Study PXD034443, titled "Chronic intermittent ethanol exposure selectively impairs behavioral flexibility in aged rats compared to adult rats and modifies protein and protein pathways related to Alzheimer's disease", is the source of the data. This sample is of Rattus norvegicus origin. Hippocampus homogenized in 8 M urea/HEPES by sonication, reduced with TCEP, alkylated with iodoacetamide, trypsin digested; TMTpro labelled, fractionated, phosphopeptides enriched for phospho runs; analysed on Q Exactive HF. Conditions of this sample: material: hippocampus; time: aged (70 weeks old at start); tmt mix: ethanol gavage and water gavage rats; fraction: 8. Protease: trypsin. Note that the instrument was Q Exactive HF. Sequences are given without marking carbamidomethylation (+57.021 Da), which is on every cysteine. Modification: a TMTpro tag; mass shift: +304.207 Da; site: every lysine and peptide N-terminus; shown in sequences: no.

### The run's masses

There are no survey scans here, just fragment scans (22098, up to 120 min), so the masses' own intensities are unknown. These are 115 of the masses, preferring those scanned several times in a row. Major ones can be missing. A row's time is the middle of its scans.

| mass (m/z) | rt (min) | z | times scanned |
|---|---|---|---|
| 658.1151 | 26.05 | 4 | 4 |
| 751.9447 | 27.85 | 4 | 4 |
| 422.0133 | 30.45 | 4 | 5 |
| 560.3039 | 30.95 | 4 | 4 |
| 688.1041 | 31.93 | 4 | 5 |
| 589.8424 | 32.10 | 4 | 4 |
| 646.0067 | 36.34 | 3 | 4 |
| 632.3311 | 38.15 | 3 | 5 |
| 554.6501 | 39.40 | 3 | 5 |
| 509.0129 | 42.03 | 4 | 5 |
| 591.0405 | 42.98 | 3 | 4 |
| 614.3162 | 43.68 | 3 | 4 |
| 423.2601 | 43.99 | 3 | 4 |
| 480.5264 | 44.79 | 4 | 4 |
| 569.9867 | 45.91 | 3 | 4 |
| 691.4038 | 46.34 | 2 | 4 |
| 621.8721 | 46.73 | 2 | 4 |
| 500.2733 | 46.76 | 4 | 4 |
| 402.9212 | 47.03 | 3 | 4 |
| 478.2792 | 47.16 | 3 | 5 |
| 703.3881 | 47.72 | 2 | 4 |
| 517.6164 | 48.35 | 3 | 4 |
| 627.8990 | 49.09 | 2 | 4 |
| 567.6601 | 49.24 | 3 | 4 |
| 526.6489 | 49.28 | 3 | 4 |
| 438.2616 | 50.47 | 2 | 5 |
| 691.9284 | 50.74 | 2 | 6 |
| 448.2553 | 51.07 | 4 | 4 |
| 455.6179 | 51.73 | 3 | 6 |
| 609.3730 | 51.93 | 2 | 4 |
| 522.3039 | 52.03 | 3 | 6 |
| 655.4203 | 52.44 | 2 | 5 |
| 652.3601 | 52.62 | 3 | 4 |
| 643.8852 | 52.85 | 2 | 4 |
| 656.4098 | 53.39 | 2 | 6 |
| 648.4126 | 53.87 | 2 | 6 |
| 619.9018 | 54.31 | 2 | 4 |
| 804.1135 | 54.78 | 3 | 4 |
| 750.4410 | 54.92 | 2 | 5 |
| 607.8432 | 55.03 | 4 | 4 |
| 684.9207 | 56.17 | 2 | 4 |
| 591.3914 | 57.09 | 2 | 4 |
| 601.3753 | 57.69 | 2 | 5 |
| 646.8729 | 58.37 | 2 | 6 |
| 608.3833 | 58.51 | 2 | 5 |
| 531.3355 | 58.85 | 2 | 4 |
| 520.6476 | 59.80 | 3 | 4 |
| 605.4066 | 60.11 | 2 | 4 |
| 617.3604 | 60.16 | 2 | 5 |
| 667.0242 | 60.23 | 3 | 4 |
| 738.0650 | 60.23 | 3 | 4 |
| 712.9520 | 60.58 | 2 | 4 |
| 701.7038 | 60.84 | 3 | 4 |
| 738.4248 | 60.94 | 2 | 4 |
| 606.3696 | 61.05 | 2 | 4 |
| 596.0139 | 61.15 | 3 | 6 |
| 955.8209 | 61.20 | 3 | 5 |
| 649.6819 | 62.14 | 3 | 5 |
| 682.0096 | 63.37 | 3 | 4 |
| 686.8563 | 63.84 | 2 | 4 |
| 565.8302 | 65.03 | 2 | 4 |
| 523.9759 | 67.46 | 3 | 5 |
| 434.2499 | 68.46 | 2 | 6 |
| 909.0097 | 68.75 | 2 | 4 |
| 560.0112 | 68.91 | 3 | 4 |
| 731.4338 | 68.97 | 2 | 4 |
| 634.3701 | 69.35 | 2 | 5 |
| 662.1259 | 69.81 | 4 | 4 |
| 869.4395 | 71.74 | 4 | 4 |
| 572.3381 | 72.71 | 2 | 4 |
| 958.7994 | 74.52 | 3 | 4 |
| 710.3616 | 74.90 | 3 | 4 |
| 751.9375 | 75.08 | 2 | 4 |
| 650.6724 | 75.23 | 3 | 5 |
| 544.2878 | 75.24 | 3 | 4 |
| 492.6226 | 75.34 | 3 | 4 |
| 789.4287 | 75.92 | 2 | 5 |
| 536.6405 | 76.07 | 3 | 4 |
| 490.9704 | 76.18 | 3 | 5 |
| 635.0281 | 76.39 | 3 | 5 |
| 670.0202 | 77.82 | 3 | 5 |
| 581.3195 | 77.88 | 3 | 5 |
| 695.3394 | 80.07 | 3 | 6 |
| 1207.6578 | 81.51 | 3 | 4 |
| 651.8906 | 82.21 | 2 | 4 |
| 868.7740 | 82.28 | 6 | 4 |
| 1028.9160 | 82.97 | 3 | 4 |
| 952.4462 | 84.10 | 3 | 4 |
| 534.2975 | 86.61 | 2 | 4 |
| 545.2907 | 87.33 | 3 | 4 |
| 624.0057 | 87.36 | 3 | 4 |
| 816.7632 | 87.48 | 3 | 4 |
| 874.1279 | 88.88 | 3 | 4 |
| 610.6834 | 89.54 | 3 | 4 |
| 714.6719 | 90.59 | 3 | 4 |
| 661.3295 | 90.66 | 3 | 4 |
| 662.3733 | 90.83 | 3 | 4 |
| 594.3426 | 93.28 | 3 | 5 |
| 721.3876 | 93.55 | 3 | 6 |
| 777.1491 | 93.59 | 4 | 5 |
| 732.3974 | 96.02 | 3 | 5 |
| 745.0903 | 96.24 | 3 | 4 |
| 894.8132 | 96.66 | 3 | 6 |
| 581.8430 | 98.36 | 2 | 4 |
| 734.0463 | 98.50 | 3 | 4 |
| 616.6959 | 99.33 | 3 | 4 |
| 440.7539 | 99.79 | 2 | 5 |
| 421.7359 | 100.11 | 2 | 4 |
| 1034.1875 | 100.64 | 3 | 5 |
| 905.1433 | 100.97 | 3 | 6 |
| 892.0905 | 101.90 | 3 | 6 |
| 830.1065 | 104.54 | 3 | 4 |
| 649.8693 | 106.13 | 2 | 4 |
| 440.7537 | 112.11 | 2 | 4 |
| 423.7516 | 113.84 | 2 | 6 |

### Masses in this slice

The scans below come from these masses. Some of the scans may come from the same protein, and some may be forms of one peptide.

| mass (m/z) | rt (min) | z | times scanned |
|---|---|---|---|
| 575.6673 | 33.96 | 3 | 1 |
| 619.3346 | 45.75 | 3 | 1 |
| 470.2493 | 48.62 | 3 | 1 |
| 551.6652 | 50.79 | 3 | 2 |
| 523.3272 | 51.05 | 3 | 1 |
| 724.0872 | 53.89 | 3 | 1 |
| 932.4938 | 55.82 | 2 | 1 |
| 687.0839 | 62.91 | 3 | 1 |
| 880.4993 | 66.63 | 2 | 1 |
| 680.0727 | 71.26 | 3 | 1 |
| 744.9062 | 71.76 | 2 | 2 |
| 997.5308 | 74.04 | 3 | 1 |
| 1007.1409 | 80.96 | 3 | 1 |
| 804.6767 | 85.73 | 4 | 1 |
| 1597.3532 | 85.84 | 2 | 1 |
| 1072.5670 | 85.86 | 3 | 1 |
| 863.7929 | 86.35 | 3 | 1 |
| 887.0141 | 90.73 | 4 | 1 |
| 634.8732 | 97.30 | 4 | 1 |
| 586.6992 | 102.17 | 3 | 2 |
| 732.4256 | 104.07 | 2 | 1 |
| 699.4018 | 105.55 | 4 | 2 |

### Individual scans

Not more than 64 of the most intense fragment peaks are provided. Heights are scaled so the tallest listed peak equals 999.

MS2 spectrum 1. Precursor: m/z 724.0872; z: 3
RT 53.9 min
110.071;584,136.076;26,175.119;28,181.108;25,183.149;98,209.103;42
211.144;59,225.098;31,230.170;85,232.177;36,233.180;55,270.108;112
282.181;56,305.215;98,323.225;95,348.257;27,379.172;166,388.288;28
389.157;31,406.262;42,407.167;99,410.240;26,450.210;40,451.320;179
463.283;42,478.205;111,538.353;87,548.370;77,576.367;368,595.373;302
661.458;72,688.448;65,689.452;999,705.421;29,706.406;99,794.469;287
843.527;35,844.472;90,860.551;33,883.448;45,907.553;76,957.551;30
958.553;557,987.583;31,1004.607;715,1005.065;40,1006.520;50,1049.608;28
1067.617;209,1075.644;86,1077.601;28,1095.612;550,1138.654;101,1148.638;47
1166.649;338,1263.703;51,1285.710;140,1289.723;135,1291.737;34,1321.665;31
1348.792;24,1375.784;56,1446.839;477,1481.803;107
Candidates, best first:
* TGLIPGDHAPLAQGSK 99%
Source protein: RUN domain-containing protein 3A (Rundc3a, A6HJI8)
Peak labels: [(451.32, "y_1"), (538.35, "y_2"), (595.37, "y_3"), (794.47, "y_5"), (907.55, "y_6"), (1004.61, "y_7"), (1075.64, "y_8"), (1481.80, "y_12"), (406.26, "b_1"), (463.28, "b_2"), (576.37, "b_3"), (689.45, "b_4"), (843.53, "b_6"), (958.55, "b_7"), (1095.61, "b_8"), (1166.65, "b_9"), (1263.70, "b_10"), (705.42, "y_4-H2O"), (706.41, "y_4-NH3"), (987.58, "y_7-NH3"), (1077.60, "b_8-H2O"), (1148.64, "b_9-H2O"), (548.37, "a_3"), (661.46, "a_4"), (1067.62, "a_8"), (1138.65, "a_9"), (181.11, "internal HA-CO"), (183.15, "internal IP-CO"), (209.10, "internal HA"), (211.14, "internal IP"), (270.11, "internal PGD"), (282.18, "internal APL"), (407.17, "internal PGDH"), (410.24, "internal PLAQ"), (478.21, "internal PGDHA"), (110.07, "immonium H"), (305.22, "intact tag")]

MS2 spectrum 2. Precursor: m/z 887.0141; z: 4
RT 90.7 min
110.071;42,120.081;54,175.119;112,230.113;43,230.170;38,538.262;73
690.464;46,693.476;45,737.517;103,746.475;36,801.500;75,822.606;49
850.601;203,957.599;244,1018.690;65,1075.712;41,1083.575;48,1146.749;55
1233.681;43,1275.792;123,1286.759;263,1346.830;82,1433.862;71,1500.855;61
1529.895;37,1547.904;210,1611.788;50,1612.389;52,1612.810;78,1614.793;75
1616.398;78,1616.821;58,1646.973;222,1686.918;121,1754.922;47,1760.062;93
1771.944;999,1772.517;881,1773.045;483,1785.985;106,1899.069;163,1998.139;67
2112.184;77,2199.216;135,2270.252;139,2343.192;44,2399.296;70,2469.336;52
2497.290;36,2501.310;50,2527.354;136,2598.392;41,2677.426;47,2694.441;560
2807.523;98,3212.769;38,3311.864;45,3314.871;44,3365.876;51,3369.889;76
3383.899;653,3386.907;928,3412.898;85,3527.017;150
Candidates, best first:
* KIPAGAEASNVLVGEVDTLDRPIVAFVR 99%
Source protein: Electroneutral sodium bicarbonate exchanger 1 (Slc4a8, Q6RVG2)
Peak labels: [(175.12, "y_1"), (801.50, "y_7"), (957.60, "y_8"), (1286.76, "y_11"), (1500.86, "y_13"), (1686.92, "y_15"), (1785.99, "y_16"), (1899.07, "y_17"), (1998.14, "y_18"), (2112.18, "y_19"), (2199.22, "y_20"), (2270.25, "y_21"), (2399.30, "y_22"), (2527.35, "y_24"), (2598.39, "y_25"), (737.52, "b_1"), (850.60, "b_2"), (1018.69, "b_4"), (1075.71, "b_5"), (1146.75, "b_6"), (1275.79, "b_7"), (1346.83, "b_8"), (1433.86, "b_9"), (1547.90, "b_10"), (1646.97, "b_11"), (1760.06, "b_12"), (2677.43, "y_26-H2O"), (1529.90, "b_10-H2O"), (822.61, "a_2"), (120.08, "immonium F")]

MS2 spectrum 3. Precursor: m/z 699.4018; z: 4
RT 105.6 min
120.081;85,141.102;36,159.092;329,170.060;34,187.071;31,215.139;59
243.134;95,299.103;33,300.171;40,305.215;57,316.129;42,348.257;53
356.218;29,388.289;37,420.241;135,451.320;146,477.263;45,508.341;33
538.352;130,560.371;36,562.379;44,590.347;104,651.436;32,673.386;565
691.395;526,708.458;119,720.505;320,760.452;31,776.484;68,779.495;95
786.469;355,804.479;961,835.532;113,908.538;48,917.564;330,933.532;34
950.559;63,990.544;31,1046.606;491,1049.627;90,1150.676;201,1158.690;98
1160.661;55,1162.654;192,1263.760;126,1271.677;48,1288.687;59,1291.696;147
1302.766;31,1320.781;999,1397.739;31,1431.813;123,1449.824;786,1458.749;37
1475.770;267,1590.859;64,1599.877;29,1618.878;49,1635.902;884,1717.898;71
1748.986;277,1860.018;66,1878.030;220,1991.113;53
Candidates, best first:
* N[+0.9840]GLTLIELWEGLTVDDIRK 99%
Source protein: Succinyl-CoA:3-ketoacid coenzyme A transferase 1, mitochondrial (Oxct1, B2GV06)
Peak labels: [(451.32, "y_1"), (720.51, "y_3"), (835.53, "y_4"), (950.56, "y_5"), (1049.63, "y_6"), (1150.68, "y_7"), (1263.76, "y_8"), (1320.78, "y_9"), (1449.82, "y_10"), (1635.90, "y_11"), (1748.99, "y_12"), (1878.03, "y_13"), (1991.11, "y_14"), (420.24, "b_1"), (477.26, "b_2"), (590.35, "b_3"), (691.40, "b_4"), (804.48, "b_5"), (917.56, "b_6"), (1046.61, "b_7"), (933.53, "y_5-NH3"), (1302.77, "y_9-H2O"), (1431.81, "y_10-H2O"), (1618.88, "y_11-NH3"), (1860.02, "y_13-H2O"), (673.39, "b_4-H2O"), (786.47, "b_5-H2O"), (776.48, "a_5"), (187.07, "internal EG"), (215.14, "internal LT"), (243.13, "internal IE"), (300.17, "internal LW"), (316.13, "internal WE"), (356.22, "internal LIE"), (159.09, "immonium W"), (305.22, "intact tag")]

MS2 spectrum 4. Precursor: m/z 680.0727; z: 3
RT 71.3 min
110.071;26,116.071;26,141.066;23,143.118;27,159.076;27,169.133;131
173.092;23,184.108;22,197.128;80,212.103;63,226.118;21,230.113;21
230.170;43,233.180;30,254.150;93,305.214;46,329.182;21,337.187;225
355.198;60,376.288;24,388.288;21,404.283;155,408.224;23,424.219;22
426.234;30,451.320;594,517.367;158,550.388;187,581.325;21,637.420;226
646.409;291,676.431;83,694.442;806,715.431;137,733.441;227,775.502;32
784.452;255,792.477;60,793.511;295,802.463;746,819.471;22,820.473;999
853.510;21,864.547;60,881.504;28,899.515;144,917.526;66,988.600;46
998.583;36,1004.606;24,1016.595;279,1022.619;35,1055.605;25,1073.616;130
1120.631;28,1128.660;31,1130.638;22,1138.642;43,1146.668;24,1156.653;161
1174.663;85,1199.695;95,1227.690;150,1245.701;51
Candidates, best first:
* VLESSPVGTAVGSVK 99%
Source protein: Cadherin 10 (Cdh10, F1LR98)
Peak labels: [(451.32, "y_1"), (550.39, "y_2"), (637.42, "y_3"), (694.44, "y_4"), (793.51, "y_5"), (864.55, "y_6"), (1022.62, "y_8"), (404.28, "b_1"), (517.37, "b_2"), (646.41, "b_3"), (733.44, "b_4"), (820.47, "b_5"), (917.53, "b_6"), (1016.60, "b_7"), (1073.62, "b_8"), (1174.66, "b_9"), (1245.70, "b_10"), (676.43, "y_4-H2O"), (775.50, "y_5-H2O"), (1004.61, "y_8-H2O"), (715.43, "b_4-H2O"), (802.46, "b_5-H2O"), (899.52, "b_6-H2O"), (998.58, "b_7-H2O"), (1055.61, "b_8-H2O"), (1156.65, "b_9-H2O"), (1227.69, "b_10-H2O"), (376.29, "a_1"), (792.48, "a_5"), (988.60, "a_7"), (1146.67, "a_9"), (141.07, "internal GT-H2O"), (159.08, "internal GT"), (169.13, "internal PV-CO"), (173.09, "internal TA"), (197.13, "internal PV"), (212.10, "internal GTA-H2O"), (230.11, "internal GTA"), (254.15, "internal PVG"), (329.18, "internal VGTA"), (355.20, "internal PVGT"), (426.23, "internal PVGTA"), (305.21, "intact tag")]

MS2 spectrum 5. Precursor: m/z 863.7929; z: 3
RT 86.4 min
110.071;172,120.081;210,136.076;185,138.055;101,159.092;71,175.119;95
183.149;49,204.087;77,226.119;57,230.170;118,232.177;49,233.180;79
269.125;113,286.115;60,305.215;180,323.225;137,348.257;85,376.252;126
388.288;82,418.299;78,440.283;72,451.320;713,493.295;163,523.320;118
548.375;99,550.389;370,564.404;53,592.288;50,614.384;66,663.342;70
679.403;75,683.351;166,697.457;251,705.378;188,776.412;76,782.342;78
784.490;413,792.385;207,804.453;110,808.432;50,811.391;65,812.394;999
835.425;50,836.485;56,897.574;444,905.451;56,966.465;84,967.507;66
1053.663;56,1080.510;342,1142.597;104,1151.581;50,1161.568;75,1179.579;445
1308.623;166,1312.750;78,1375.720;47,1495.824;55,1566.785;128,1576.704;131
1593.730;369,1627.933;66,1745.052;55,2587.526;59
Candidates, best first:
* AFCEPGNVENNGVLSFVK 99%
Source protein: Tyrosine--tRNA ligase, cytoplasmic (Yars1, Q4KM49)
Peak labels: [(451.32, "y_1"), (550.39, "y_2"), (697.46, "y_3"), (784.49, "y_4"), (897.57, "y_5"), (1053.66, "y_7"), (376.25, "b_1"), (523.32, "b_2"), (683.35, "b_3"), (812.39, "b_4"), (966.47, "b_6"), (1080.51, "b_7"), (1179.58, "b_8"), (1308.62, "b_9"), (1593.73, "b_12"), (440.28, "y_5-H2O^2"), (1161.57, "b_8-H2O"), (1576.70, "b_12-NH3"), (348.26, "a_1"), (1151.58, "a_8"), (269.13, "internal PGN"), (286.12, "internal NNG"), (120.08, "immonium F"), (305.22, "intact tag")]

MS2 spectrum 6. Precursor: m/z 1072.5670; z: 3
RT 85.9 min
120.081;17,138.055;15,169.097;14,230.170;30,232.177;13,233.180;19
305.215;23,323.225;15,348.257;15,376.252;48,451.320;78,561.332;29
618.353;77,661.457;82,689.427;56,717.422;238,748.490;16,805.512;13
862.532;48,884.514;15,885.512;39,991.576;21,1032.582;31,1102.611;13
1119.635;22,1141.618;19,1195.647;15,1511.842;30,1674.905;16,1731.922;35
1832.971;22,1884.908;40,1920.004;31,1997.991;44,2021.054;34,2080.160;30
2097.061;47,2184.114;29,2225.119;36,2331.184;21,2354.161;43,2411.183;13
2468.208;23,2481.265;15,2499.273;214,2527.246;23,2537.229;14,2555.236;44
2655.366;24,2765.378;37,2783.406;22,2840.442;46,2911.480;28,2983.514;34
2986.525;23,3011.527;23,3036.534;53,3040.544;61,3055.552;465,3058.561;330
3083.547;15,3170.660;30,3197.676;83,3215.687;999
Candidates, best first: none found

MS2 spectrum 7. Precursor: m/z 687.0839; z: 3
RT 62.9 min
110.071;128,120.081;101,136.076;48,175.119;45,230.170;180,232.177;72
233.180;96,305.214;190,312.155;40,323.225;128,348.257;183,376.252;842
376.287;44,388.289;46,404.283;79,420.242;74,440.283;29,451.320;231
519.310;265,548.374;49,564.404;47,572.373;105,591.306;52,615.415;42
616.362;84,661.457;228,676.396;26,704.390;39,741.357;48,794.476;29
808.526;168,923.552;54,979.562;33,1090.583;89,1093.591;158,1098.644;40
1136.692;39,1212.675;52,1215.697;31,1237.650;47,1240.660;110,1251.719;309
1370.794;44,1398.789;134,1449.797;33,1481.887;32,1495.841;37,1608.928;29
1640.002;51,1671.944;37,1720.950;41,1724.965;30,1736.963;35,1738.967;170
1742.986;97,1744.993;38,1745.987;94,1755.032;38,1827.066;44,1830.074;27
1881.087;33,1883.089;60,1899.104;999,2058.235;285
Candidates, best first:
* DGNLKDFPIK 99%
Source protein: Protein-arginine deiminase type-2 (Padi2, P20717)
Peak labels: [(451.32, "y_1"), (564.40, "y_2"), (661.46, "y_3"), (808.53, "y_4"), (923.55, "y_5"), (1640.00, "y_9"), (420.24, "b_1"), (591.31, "b_3"), (704.39, "b_4"), (1136.69, "b_5"), (1251.72, "b_6"), (1398.79, "b_7"), (1495.84, "b_8"), (1608.93, "b_9"), (676.40, "a_4"), (1370.79, "a_7"), (120.08, "immonium F"), (305.21, "intact tag")]

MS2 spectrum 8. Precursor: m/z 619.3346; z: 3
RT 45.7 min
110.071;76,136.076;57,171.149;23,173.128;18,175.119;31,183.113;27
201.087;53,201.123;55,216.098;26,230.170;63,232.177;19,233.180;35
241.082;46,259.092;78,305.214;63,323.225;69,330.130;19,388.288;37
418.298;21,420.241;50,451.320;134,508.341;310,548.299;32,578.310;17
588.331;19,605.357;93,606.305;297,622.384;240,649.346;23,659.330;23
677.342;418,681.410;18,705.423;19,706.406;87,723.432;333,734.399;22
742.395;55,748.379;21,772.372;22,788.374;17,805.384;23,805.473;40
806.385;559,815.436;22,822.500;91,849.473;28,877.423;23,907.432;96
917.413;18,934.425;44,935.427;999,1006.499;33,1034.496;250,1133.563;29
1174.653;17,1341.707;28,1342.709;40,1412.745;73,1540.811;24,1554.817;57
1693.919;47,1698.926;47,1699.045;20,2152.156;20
Candidates, best first:
* DGEAEEVVTNGK 99%
Source protein: Protein-arginine deiminase type-2 (Padi2, P20717)
Peak labels: [(451.32, "y_1"), (508.34, "y_2"), (622.38, "y_3"), (723.43, "y_4"), (822.50, "y_5"), (420.24, "b_1"), (606.31, "b_3"), (677.34, "b_4"), (806.39, "b_5"), (935.43, "b_6"), (1034.50, "b_7"), (1133.56, "b_8"), (605.36, "y_3-NH3"), (705.42, "y_4-H2O"), (706.41, "y_4-NH3"), (805.47, "y_5-NH3"), (659.33, "b_4-H2O"), (788.37, "b_5-H2O"), (917.41, "b_6-H2O"), (578.31, "a_3"), (649.35, "a_4"), (907.43, "a_6"), (1006.50, "a_7"), (173.13, "internal VT-CO"), (183.11, "internal VT-H2O"), (201.09, "internal EA"), (201.12, "internal VT"), (216.10, "internal TN"), (241.08, "internal EE-H2O"), (259.09, "internal EE"), (330.13, "internal EAE"), (305.21, "intact tag")]

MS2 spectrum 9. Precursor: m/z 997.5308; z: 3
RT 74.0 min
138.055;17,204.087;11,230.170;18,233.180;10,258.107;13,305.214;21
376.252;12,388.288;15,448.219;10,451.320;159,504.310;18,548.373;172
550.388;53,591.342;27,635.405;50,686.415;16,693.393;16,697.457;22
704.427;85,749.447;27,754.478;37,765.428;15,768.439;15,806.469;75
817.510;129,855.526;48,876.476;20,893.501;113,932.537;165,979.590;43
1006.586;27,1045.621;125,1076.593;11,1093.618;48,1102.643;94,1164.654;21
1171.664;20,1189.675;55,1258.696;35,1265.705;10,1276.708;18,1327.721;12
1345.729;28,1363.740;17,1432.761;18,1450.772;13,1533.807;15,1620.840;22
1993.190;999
Candidates, best first:
* AQSLIDLGSSSSTSSTASLSGNSPK 99%
Source protein: Intersectin 2 (Itsn2, A0A8I6A8K6)
Peak labels: [(451.32, "y_1"), (548.37, "y_2"), (635.41, "y_3"), (749.45, "y_4"), (806.47, "y_5"), (893.50, "y_6"), (1006.59, "y_7"), (1093.62, "y_8"), (1164.65, "y_9"), (1265.71, "y_10"), (376.25, "b_1"), (504.31, "b_2"), (591.34, "b_3"), (704.43, "b_4"), (817.51, "b_5"), (932.54, "b_6"), (1045.62, "b_7"), (1102.64, "b_8"), (1189.68, "b_9"), (1276.71, "b_10"), (1363.74, "b_11"), (1450.77, "b_12"), (876.48, "y_6-NH3"), (1076.59, "y_8-NH3"), (686.42, "b_4-H2O"), (1171.66, "b_9-H2O"), (1258.70, "b_10-H2O"), (1345.73, "b_11-H2O"), (1432.76, "b_12-H2O"), (1533.81, "b_13-H2O"), (1620.84, "b_14-H2O"), (305.21, "intact tag")]

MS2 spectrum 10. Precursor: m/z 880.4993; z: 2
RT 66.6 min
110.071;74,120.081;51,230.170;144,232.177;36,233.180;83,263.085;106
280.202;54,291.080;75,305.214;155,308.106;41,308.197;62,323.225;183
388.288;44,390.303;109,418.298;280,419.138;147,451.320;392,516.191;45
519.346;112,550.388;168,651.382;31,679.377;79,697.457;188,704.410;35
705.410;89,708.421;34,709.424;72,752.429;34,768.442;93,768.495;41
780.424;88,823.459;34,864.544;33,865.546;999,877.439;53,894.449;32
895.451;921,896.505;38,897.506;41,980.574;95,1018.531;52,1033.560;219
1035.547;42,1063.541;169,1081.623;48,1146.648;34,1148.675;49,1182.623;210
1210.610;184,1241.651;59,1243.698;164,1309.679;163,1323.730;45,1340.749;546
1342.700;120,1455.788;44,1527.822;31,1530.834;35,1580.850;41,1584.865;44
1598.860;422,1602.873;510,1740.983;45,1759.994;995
Candidates, best first:
* LTCTDPAFVK 99%
Source protein: Mast/stem cell growth factor receptor (Kit, Q63116)
Peak labels: [(451.32, "y_1"), (550.39, "y_2"), (697.46, "y_3"), (768.50, "y_4"), (865.55, "y_5"), (980.57, "y_6"), (1081.62, "y_7"), (1241.65, "y_8"), (1342.70, "y_9"), (418.30, "b_1"), (519.35, "b_2"), (679.38, "b_3"), (780.42, "b_4"), (895.45, "b_5"), (1063.54, "b_7"), (1210.61, "b_8"), (1309.68, "b_9"), (877.44, "b_5-H2O"), (390.30, "a_1"), (651.38, "a_3"), (752.43, "a_4"), (1035.55, "a_7"), (1759.99, "p"), (120.08, "immonium F"), (305.21, "intact tag")]

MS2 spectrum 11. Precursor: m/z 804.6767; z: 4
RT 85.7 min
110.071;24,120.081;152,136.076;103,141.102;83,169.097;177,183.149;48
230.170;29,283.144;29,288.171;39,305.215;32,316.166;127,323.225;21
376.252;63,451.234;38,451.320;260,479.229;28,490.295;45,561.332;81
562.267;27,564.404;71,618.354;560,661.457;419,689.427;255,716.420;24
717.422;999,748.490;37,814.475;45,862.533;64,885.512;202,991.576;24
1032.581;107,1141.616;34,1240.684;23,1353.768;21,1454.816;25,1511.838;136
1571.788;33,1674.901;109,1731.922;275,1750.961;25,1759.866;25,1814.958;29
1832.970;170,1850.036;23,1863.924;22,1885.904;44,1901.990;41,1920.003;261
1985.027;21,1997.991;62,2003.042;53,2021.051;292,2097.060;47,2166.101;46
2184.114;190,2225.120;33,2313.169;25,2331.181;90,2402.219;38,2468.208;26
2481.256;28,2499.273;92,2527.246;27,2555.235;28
Candidates, best first: unknown

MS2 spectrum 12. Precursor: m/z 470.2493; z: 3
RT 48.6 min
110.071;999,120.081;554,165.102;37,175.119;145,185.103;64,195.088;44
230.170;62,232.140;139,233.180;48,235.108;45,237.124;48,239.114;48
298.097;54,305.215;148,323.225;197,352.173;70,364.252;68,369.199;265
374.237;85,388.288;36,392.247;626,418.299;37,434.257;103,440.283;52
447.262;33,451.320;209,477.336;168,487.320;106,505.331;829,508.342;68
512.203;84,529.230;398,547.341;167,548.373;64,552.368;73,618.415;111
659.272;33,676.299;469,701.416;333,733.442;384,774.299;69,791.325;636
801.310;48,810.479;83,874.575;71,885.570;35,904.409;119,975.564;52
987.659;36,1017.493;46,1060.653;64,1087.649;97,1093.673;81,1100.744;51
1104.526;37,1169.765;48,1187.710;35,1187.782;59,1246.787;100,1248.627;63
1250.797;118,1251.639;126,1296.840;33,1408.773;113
Candidates, best first:
* SLIDFCHGR 99%
Source protein: 1,5-anhydro-D-fructose reductase (Akr1e2, Q5U1Y4)
Peak labels: [(175.12, "y_1"), (232.14, "y_2"), (369.20, "y_3"), (185.10, "y_3^2"), (529.23, "y_4"), (676.30, "y_5"), (791.33, "y_6"), (904.41, "y_7"), (1017.49, "y_8"), (392.25, "b_1"), (505.33, "b_2"), (618.42, "b_3"), (733.44, "b_4"), (352.17, "y_3-NH3"), (512.20, "y_4-NH3"), (659.27, "y_5-NH3"), (774.30, "y_6-NH3"), (487.32, "b_2-H2O"), (364.25, "a_1"), (477.34, "a_2"), (195.09, "internal HG"), (298.10, "internal CH"), (110.07, "immonium H"), (120.08, "immonium F"), (305.22, "intact tag")]

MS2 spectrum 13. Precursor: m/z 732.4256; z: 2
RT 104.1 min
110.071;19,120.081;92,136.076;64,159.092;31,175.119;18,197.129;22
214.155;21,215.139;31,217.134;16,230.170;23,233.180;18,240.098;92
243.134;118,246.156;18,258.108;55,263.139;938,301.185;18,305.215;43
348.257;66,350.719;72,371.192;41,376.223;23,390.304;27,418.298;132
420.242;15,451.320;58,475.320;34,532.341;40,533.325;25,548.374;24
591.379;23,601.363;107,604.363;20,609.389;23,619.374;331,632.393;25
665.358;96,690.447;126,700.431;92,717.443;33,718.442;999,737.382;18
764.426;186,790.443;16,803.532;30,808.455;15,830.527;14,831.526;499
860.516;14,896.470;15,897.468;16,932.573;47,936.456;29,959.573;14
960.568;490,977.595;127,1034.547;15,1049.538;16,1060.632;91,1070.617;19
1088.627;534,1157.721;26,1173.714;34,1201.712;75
Candidates, best first:
* LGGSVLEQIPF 99%
Source protein: Striatin 4 (Strn4, A0A8I6AK86)
Peak labels: [(263.14, "y_2"), (376.22, "y_3"), (418.30, "b_1"), (475.32, "b_2"), (532.34, "b_3"), (619.37, "b_4"), (718.44, "b_5"), (831.53, "b_6"), (960.57, "b_7"), (1088.63, "b_8"), (1201.71, "b_9"), (601.36, "b_4-H2O"), (700.43, "b_5-H2O"), (1070.62, "b_8-H2O"), (390.30, "a_1"), (591.38, "a_4"), (690.45, "a_5"), (803.53, "a_6"), (932.57, "a_7"), (1060.63, "a_8"), (1173.71, "a_9"), (215.14, "internal LE-CO"), (240.10, "internal EQ-H2O"), (243.13, "internal LE"), (258.11, "internal EQ"), (371.19, "internal LEQ"), (120.08, "immonium F"), (305.22, "intact tag")]

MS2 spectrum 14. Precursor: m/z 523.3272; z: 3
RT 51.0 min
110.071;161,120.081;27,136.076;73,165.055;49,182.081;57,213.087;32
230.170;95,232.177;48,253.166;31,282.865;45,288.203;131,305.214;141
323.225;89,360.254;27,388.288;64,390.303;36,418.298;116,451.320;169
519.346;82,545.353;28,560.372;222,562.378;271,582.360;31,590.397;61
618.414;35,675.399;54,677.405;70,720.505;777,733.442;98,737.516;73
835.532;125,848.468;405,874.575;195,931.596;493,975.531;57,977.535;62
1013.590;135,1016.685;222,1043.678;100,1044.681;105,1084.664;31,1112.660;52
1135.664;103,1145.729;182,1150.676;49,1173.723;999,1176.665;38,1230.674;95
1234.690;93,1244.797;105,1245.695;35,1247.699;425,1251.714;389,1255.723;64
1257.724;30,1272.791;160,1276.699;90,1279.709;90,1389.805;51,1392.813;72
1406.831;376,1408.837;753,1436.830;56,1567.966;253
Against scan 3, the neutral mass is about 1226.62 Da lighter. Shared peaks include scan 3's y_1, y_3, y_4 and y_7.
Candidates, best first:
* LTVDDIRK 95%
Source protein: Succinyl-CoA:3-ketoacid coenzyme A transferase 1, mitochondrial (Oxct1, B2GV06) (or a close relative)
Peak labels: [(451.32, "y_1"), (720.51, "y_3"), (835.53, "y_4"), (1150.68, "y_7"), (418.30, "b_1"), (519.35, "b_2"), (618.41, "b_3"), (733.44, "b_4"), (848.47, "b_5"), (590.40, "y_2-NH3"), (390.30, "a_1"), (1567.97, "p"), (305.21, "intact tag")]

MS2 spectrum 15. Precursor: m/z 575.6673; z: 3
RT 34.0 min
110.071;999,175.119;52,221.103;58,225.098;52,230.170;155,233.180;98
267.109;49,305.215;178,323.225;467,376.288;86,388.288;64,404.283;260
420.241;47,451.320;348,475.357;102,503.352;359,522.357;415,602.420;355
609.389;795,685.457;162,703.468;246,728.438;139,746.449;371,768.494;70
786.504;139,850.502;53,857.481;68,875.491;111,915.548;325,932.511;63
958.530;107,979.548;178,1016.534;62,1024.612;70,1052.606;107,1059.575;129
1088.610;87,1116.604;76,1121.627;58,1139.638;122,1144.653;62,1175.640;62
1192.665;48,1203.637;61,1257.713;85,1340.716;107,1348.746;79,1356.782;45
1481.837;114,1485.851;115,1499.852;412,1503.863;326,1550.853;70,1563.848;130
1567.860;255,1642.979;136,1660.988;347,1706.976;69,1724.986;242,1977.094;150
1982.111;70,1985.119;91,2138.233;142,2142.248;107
Candidates, best first:
* VVVTM[+15.9949]EHSAK 99%
Source protein: Succinyl-CoA:3-ketoacid coenzyme A transferase 1, mitochondrial (Oxct1, B2GV06)
Peak labels: [(451.32, "y_1"), (522.36, "y_2"), (609.39, "y_3"), (746.45, "y_4"), (875.49, "y_5"), (404.28, "b_1"), (503.35, "b_2"), (602.42, "b_3"), (703.47, "b_4"), (850.50, "b_5"), (979.55, "b_6"), (1116.60, "b_7"), (1203.64, "b_8"), (728.44, "y_4-H2O"), (857.48, "y_5-H2O"), (958.53, "y_6-CH4SO"), (1059.58, "y_7-CH4SO"), (1257.71, "y_9-CH4SO"), (685.46, "b_4-H2O"), (786.50, "b_5-CH4SO"), (915.55, "b_6-CH4SO"), (1052.61, "b_7-CH4SO"), (1139.64, "b_8-CH4SO"), (376.29, "a_1"), (475.36, "a_2"), (1088.61, "a_7"), (1175.64, "a_8"), (1724.99, "p"), (225.10, "internal HS"), (267.11, "internal EH"), (110.07, "immonium H"), (305.22, "intact tag")]

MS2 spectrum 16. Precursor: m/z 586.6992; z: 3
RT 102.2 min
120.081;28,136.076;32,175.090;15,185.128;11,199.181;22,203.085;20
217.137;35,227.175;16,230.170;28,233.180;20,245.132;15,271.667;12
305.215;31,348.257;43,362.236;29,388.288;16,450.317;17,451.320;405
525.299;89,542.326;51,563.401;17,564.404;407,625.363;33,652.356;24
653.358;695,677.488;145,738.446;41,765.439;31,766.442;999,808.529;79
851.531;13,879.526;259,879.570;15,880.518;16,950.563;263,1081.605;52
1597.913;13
Candidates, best first:
* GYQLLAMLLK 99%
Source protein: WD repeat and FYVE domain-containing protein 3 (Wdfy3, A0A8I6A7K7)
Peak labels: [(451.32, "y_1"), (564.40, "y_2"), (677.49, "y_3"), (808.53, "y_4"), (879.57, "y_5"), (362.24, "b_1"), (525.30, "b_2"), (653.36, "b_3"), (766.44, "b_4"), (879.53, "b_5"), (950.56, "b_6"), (1081.61, "b_7"), (625.36, "a_3"), (738.45, "a_4"), (851.53, "a_5"), (175.09, "internal AM-CO"), (185.13, "internal LA"), (199.18, "internal LL-CO"), (203.09, "internal AM"), (217.14, "internal ML-CO"), (227.18, "internal LL"), (245.13, "internal ML"), (136.08, "immonium Y"), (305.22, "intact tag")]

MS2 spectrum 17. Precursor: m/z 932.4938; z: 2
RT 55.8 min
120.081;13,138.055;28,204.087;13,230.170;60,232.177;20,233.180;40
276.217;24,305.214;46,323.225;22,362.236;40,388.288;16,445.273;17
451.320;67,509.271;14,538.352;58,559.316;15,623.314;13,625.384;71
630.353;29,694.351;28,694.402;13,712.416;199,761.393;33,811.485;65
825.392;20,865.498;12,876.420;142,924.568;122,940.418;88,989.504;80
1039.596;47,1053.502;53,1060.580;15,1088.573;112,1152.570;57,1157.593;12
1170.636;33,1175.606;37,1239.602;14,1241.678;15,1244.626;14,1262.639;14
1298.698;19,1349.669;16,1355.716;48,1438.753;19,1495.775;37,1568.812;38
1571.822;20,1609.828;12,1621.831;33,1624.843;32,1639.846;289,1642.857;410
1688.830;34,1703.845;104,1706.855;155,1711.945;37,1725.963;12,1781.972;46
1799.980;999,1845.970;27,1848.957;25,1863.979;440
Candidates, best first:
* GM[+15.9949]GGAMDLVSSSK 99%
Source protein: Succinyl-CoA:3-ketoacid coenzyme A transferase 1, mitochondrial (Oxct1, B2GV06)
Peak labels: [(451.32, "y_1"), (538.35, "y_2"), (625.38, "y_3"), (712.42, "y_4"), (811.49, "y_5"), (924.57, "y_6"), (1039.60, "y_7"), (1170.64, "y_8"), (1241.68, "y_9"), (1298.70, "y_10"), (1355.72, "y_11"), (362.24, "b_1"), (509.27, "b_2"), (623.31, "b_4"), (694.35, "b_5"), (825.39, "b_6"), (940.42, "b_7"), (1053.50, "b_8"), (1152.57, "b_9"), (1239.60, "b_10"), (694.40, "y_4-H2O"), (1438.75, "y_12-CH4SO"), (445.27, "b_2-CH4SO"), (559.32, "b_4-CH4SO"), (630.35, "b_5-CH4SO"), (761.39, "b_6-CH4SO"), (876.42, "b_7-CH4SO"), (989.50, "b_8-CH4SO"), (1088.57, "b_9-CH4SO"), (1175.61, "b_10-CH4SO"), (1262.64, "b_11-CH4SO"), (1349.67, "b_12-CH4SO"), (1863.98, "p"), (305.21, "intact tag")]

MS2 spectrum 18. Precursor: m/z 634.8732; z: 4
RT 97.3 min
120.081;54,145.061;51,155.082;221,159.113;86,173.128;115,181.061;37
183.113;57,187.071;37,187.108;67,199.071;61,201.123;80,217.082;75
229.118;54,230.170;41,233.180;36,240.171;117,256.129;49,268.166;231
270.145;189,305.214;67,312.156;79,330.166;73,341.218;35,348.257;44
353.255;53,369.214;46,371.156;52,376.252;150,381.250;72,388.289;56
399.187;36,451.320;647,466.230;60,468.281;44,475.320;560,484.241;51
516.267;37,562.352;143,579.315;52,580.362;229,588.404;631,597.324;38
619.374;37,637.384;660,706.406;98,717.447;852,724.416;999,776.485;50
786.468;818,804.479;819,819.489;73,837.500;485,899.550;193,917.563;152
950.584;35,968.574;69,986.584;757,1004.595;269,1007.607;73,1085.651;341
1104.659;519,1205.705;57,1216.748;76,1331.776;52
Candidates, best first:
* AVLESISVIDTPGILSGEK 99%
Source protein: EH domain-containing protein 3 (Ehd3, Q8R491)
Peak labels: [(451.32, "y_1"), (580.36, "y_2"), (637.38, "y_3"), (724.42, "y_4"), (837.50, "y_5"), (950.58, "y_6"), (1007.61, "y_7"), (1104.66, "y_8"), (1205.71, "y_9"), (376.25, "b_1"), (475.32, "b_2"), (588.40, "b_3"), (717.45, "b_4"), (804.48, "b_5"), (917.56, "b_6"), (1004.60, "b_7"), (1216.75, "b_9"), (1331.78, "b_10"), (562.35, "y_2-H2O"), (619.37, "y_3-H2O"), (706.41, "y_4-H2O"), (819.49, "y_5-H2O"), (786.47, "b_5-H2O"), (899.55, "b_6-H2O"), (986.58, "b_7-H2O"), (1085.65, "b_8-H2O"), (348.26, "a_1"), (776.49, "a_5"), (145.06, "internal SG"), (155.08, "internal PG"), (159.11, "internal SV-CO"), (173.13, "internal SI-CO"), (183.11, "internal SI-H2O"), (187.07, "internal GE"), (187.11, "internal SV"), (199.07, "internal ES-H2O"), (201.12, "internal SI"), (217.08, "internal ES"), (229.12, "internal ID"), (256.13, "internal TPG"), (268.17, "internal PGI"), (312.16, "internal LES-H2O"), (330.17, "internal LES"), (369.21, "internal TPGI"), (371.16, "internal DTPG"), (381.25, "internal PGIL"), (468.28, "internal PGILS"), (305.21, "intact tag")]

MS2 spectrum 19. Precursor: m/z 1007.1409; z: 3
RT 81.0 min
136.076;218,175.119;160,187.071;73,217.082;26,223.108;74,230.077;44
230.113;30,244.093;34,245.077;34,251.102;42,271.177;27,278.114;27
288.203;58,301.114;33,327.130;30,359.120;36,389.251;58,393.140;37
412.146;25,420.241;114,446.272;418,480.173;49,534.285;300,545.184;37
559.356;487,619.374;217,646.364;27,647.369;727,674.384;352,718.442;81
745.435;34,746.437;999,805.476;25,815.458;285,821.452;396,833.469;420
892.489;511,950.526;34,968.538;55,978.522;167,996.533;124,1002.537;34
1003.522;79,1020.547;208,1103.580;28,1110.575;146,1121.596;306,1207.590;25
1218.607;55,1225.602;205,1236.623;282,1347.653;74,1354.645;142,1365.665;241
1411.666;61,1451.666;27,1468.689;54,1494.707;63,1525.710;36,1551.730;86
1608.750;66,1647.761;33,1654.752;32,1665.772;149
Candidates, best first:
* DNIVSYNDEGGGEEDTQAFDIGTLR 99%
Source protein: Cadherin 10 (Cdh10, F1LR98)
Peak labels: [(175.12, "y_1"), (288.20, "y_2"), (389.25, "y_3"), (446.27, "y_4"), (559.36, "y_5"), (674.38, "y_6"), (821.45, "y_7"), (892.49, "y_8"), (1020.55, "y_9"), (1121.60, "y_10"), (1236.62, "y_11"), (1365.67, "y_12"), (1494.71, "y_13"), (1551.73, "y_14"), (1608.75, "y_15"), (1665.77, "y_16"), (420.24, "b_1"), (534.29, "b_2"), (647.37, "b_3"), (746.44, "b_4"), (833.47, "b_5"), (996.53, "b_6"), (1110.58, "b_7"), (1225.60, "b_8"), (1354.65, "b_9"), (1411.67, "b_10"), (1468.69, "b_11"), (1525.71, "b_12"), (1654.75, "b_13"), (271.18, "y_2-NH3"), (1002.54, "y_9-H2O"), (1003.52, "y_9-NH3"), (1103.58, "y_10-H2O"), (1218.61, "y_11-H2O"), (1347.65, "y_12-H2O"), (1647.76, "y_16-H2O"), (815.46, "b_5-H2O"), (978.52, "b_6-H2O"), (1207.59, "b_8-H2O"), (1451.67, "b_11-NH3"), (619.37, "a_3"), (718.44, "a_4"), (805.48, "a_5"), (968.54, "a_6"), (187.07, "internal EG"), (217.08, "internal DT"), (223.11, "internal SY-CO"), (230.08, "internal ND"), (230.11, "internal TQ"), (244.09, "internal EGG"), (245.08, "internal DE"), (251.10, "internal SY"), (278.11, "internal YN"), (301.11, "internal EGGG"), (359.12, "internal NDE"), (393.14, "internal YND"), (480.17, "internal SYND"), (136.08, "immonium Y")]

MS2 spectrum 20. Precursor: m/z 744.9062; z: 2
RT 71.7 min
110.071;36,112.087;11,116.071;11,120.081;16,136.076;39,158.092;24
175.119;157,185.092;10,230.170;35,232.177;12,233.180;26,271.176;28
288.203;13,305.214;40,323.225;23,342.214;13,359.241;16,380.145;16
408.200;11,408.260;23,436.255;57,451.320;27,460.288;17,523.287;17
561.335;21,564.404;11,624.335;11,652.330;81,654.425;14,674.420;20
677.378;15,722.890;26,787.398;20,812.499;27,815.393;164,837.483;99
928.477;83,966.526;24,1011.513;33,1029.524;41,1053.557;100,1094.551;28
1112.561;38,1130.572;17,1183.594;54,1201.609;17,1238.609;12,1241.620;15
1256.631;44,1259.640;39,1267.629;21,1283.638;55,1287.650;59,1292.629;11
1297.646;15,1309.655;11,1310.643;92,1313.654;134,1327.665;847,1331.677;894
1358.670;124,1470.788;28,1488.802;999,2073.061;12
Candidates, best first:
* MSEYITTALR 99%
Source protein: RUN domain-containing protein 3A (Rundc3a, A6HJI8)
Peak labels: [(175.12, "y_1"), (288.20, "y_2"), (359.24, "y_3"), (460.29, "y_4"), (561.34, "y_5"), (674.42, "y_6"), (837.48, "y_7"), (966.53, "y_8"), (1053.56, "y_9"), (436.26, "b_1"), (523.29, "b_2"), (652.33, "b_3"), (815.39, "b_4"), (928.48, "b_5"), (1029.52, "b_6"), (1130.57, "b_7"), (1201.61, "b_8"), (158.09, "y_1-NH3"), (271.18, "y_2-NH3"), (342.21, "y_3-NH3"), (1011.51, "b_6-H2O"), (1112.56, "b_7-H2O"), (1183.59, "b_8-H2O"), (408.26, "a_1"), (624.34, "a_3"), (787.40, "a_4"), (1488.80, "p"), (380.15, "internal SEY"), (112.09, "immonium R-NH3"), (136.08, "immonium Y"), (305.21, "intact tag")]

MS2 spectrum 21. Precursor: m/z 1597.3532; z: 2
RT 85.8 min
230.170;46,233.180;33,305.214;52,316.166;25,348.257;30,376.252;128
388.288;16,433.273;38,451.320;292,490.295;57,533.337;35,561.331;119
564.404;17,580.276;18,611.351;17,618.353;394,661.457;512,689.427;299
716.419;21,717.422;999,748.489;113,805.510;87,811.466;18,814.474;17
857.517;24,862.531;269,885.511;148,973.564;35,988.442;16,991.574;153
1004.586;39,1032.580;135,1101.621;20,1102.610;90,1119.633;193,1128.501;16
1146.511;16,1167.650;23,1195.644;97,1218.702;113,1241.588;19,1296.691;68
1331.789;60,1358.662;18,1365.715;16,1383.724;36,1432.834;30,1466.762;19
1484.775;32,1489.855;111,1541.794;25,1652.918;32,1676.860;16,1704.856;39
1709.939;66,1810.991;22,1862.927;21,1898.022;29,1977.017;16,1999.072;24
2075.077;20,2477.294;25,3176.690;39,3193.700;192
Candidates, best first:
* AGGAGVPAFYTSTGYGTLVQEGGSPIK 99%
Source protein: Succinyl-CoA:3-ketoacid coenzyme A transferase 1, mitochondrial (Oxct1, B2GV06)
Peak labels: [(451.32, "y_1"), (564.40, "y_2"), (661.46, "y_3"), (748.49, "y_4"), (805.51, "y_5"), (862.53, "y_6"), (991.57, "y_7"), (1119.63, "y_8"), (1218.70, "y_9"), (1331.79, "y_10"), (1432.83, "y_11"), (1489.86, "y_12"), (1652.92, "y_13"), (1709.94, "y_14"), (1810.99, "y_15"), (1898.02, "y_16"), (1999.07, "y_17"), (2477.29, "y_21"), (376.25, "b_1"), (433.27, "b_2"), (490.30, "b_3"), (561.33, "b_4"), (618.35, "b_5"), (717.42, "b_6"), (814.47, "b_7"), (885.51, "b_8"), (1032.58, "b_9"), (1195.64, "b_10"), (1296.69, "b_11"), (1383.72, "b_12"), (1484.78, "b_13"), (1541.79, "b_14"), (1704.86, "b_15"), (1862.93, "b_17"), (2075.08, "b_19"), (973.56, "y_7-H2O"), (1101.62, "y_8-H2O"), (1102.61, "y_8-NH3"), (1365.72, "b_12-H2O"), (1466.76, "b_13-H2O"), (348.26, "a_1"), (533.34, "a_4"), (689.43, "a_6"), (857.52, "a_8"), (1004.59, "a_9"), (1167.65, "a_10"), (1676.86, "a_15"), (3193.70, "p"), (316.17, "internal PAF"), (580.28, "internal PAFYT"), (305.21, "intact tag")]

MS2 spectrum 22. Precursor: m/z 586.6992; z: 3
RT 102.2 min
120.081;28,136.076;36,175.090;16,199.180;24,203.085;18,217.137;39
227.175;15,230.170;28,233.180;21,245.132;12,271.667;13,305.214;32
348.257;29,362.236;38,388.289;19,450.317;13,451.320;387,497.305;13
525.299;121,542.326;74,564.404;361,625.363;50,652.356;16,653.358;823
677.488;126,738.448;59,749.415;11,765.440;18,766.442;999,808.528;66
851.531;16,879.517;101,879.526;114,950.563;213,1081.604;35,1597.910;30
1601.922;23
The same precursor as scan 16 and at about the same time. Recurring here: scan 16's b_4, b_5, b_6, b_7, y_1, y_2, y_3 and y_4.
Candidates, best first:
* GYQLLAMLLK 99%
Source protein: WD repeat and FYVE domain-containing protein 3 (Wdfy3, A0A8I6A7K7)
Peak labels: [(451.32, "y_1"), (564.40, "y_2"), (677.49, "y_3"), (808.53, "y_4"), (362.24, "b_1"), (525.30, "b_2"), (653.36, "b_3"), (766.44, "b_4"), (879.53, "b_5"), (950.56, "b_6"), (1081.60, "b_7"), (749.42, "b_4-NH3"), (497.31, "a_2"), (625.36, "a_3"), (738.45, "a_4"), (851.53, "a_5"), (175.09, "internal AM-CO"), (199.18, "internal LL-CO"), (203.09, "internal AM"), (217.14, "internal ML-CO"), (227.18, "internal LL"), (245.13, "internal ML"), (136.08, "immonium Y"), (305.21, "intact tag")]

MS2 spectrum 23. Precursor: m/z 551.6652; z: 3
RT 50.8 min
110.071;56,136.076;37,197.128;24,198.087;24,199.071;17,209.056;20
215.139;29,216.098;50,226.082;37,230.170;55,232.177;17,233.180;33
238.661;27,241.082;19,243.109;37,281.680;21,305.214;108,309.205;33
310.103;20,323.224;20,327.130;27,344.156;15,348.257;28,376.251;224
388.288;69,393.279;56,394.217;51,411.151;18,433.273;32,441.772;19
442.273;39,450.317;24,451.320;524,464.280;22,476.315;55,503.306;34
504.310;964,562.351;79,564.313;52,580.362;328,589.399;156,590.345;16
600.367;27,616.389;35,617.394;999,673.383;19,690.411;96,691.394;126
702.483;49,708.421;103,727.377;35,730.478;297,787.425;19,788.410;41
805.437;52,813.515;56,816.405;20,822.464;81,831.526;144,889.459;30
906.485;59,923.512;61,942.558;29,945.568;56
Candidates, best first:
* AQLLTNQEK 99%
Source protein: Mitochondrial ribosomal protein S30 (Mrps30, A0A8I6AUY4)
Peak labels: [(451.32, "y_1"), (580.36, "y_2"), (708.42, "y_3"), (822.46, "y_4"), (923.51, "y_5"), (376.25, "b_1"), (504.31, "b_2"), (617.39, "b_3"), (730.48, "b_4"), (831.53, "b_5"), (945.57, "b_6"), (562.35, "y_2-H2O"), (281.68, "y_2-H2O^2"), (690.41, "y_3-H2O"), (691.39, "y_3-NH3"), (805.44, "y_4-NH3"), (906.49, "y_5-NH3"), (600.37, "b_3-NH3"), (813.52, "b_5-H2O"), (348.26, "a_1"), (476.32, "a_2"), (589.40, "a_3"), (702.48, "a_4"), (197.13, "internal LT-H2O"), (198.09, "internal TN-H2O"), (215.14, "internal LT"), (216.10, "internal TN"), (243.11, "internal NQ"), (344.16, "internal TNQ"), (305.21, "intact tag")]

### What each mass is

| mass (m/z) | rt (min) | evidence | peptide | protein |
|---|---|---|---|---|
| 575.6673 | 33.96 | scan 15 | VVVTM[+15.9949]EHSAK | Oxct1 |
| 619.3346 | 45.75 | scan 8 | DGEAEEVVTNGK | Padi2 |
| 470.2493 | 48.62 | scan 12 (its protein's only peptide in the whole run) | SLIDFCHGR | Akr1e2 (rests on one peptide) |
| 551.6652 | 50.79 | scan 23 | AQLLTNQEK | Mrps30 |
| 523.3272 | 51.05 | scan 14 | LTVDDIRK | Oxct1 (or a close relative) |
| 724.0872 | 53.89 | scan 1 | TGLIPGDHAPLAQGSK | Rundc3a |
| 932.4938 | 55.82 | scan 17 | GM[+15.9949]GGAMDLVSSSK | Oxct1 |
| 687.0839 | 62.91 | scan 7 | DGNLKDFPIK | Padi2 |
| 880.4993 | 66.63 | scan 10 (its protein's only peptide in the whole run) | LTCTDPAFVK | Kit (rests on one peptide) |
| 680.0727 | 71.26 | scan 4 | VLESSPVGTAVGSVK | Cdh10 |
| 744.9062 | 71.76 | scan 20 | MSEYITTALR | Rundc3a |
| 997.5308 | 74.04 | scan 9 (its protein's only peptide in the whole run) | AQSLIDLGSSSSTSSTASLSGNSPK | Itsn2 (rests on one peptide) |
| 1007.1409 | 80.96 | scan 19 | DNIVSYNDEGGGEEDTQAFDIGTLR | Cdh10 |
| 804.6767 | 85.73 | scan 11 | unassigned | - |
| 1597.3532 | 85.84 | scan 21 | AGGAGVPAFYTSTGYGTLVQEGGSPIK | Oxct1 |
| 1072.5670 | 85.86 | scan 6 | unassigned | - |
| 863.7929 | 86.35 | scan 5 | AFCEPGNVENNGVLSFVK | Yars1 |
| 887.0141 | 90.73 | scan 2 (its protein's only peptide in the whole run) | KIPAGAEASNVLVGEVDTLDRPIVAFVR | Slc4a8 (rests on one peptide) |
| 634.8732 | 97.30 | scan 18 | AVLESISVIDTPGILSGEK | Ehd3 |
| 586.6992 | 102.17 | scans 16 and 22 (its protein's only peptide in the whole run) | GYQLLAMLLK | Wdfy3 (rests on one peptide) |
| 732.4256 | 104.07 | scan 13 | LGGSVLEQIPF | Strn4 |
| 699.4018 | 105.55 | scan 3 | N[+0.9840]GLTLIELWEGLTVDDIRK | Oxct1 |

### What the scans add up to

- Scans 1 and 20: 2 peptides of RUN domain-containing protein 3A (Rundc3a, A6HJI8). These scans cover residues 138-147 and 319-334 of its 446 residues.
- Scans 3, 14, 15, 17 and 21: 5 peptides of Succinyl-CoA:3-ketoacid coenzyme A transferase 1, mitochondrial (Oxct1, B2GV06). These scans cover residues 147-173, 422-434, 437-446 and 482-500 of its 520 residues. 1 of the peptides could also come from a close relative.
- Scans 4 and 19: 2 peptides of Cadherin 10 (Cdh10, F1LR98). These scans cover residues 278-292 and 650-674 of its 786 residues.
- Scans 7 and 8: 2 peptides of Protein-arginine deiminase type-2 (Padi2, P20717). These scans cover residues 55-66 and 374-383 of its 665 residues.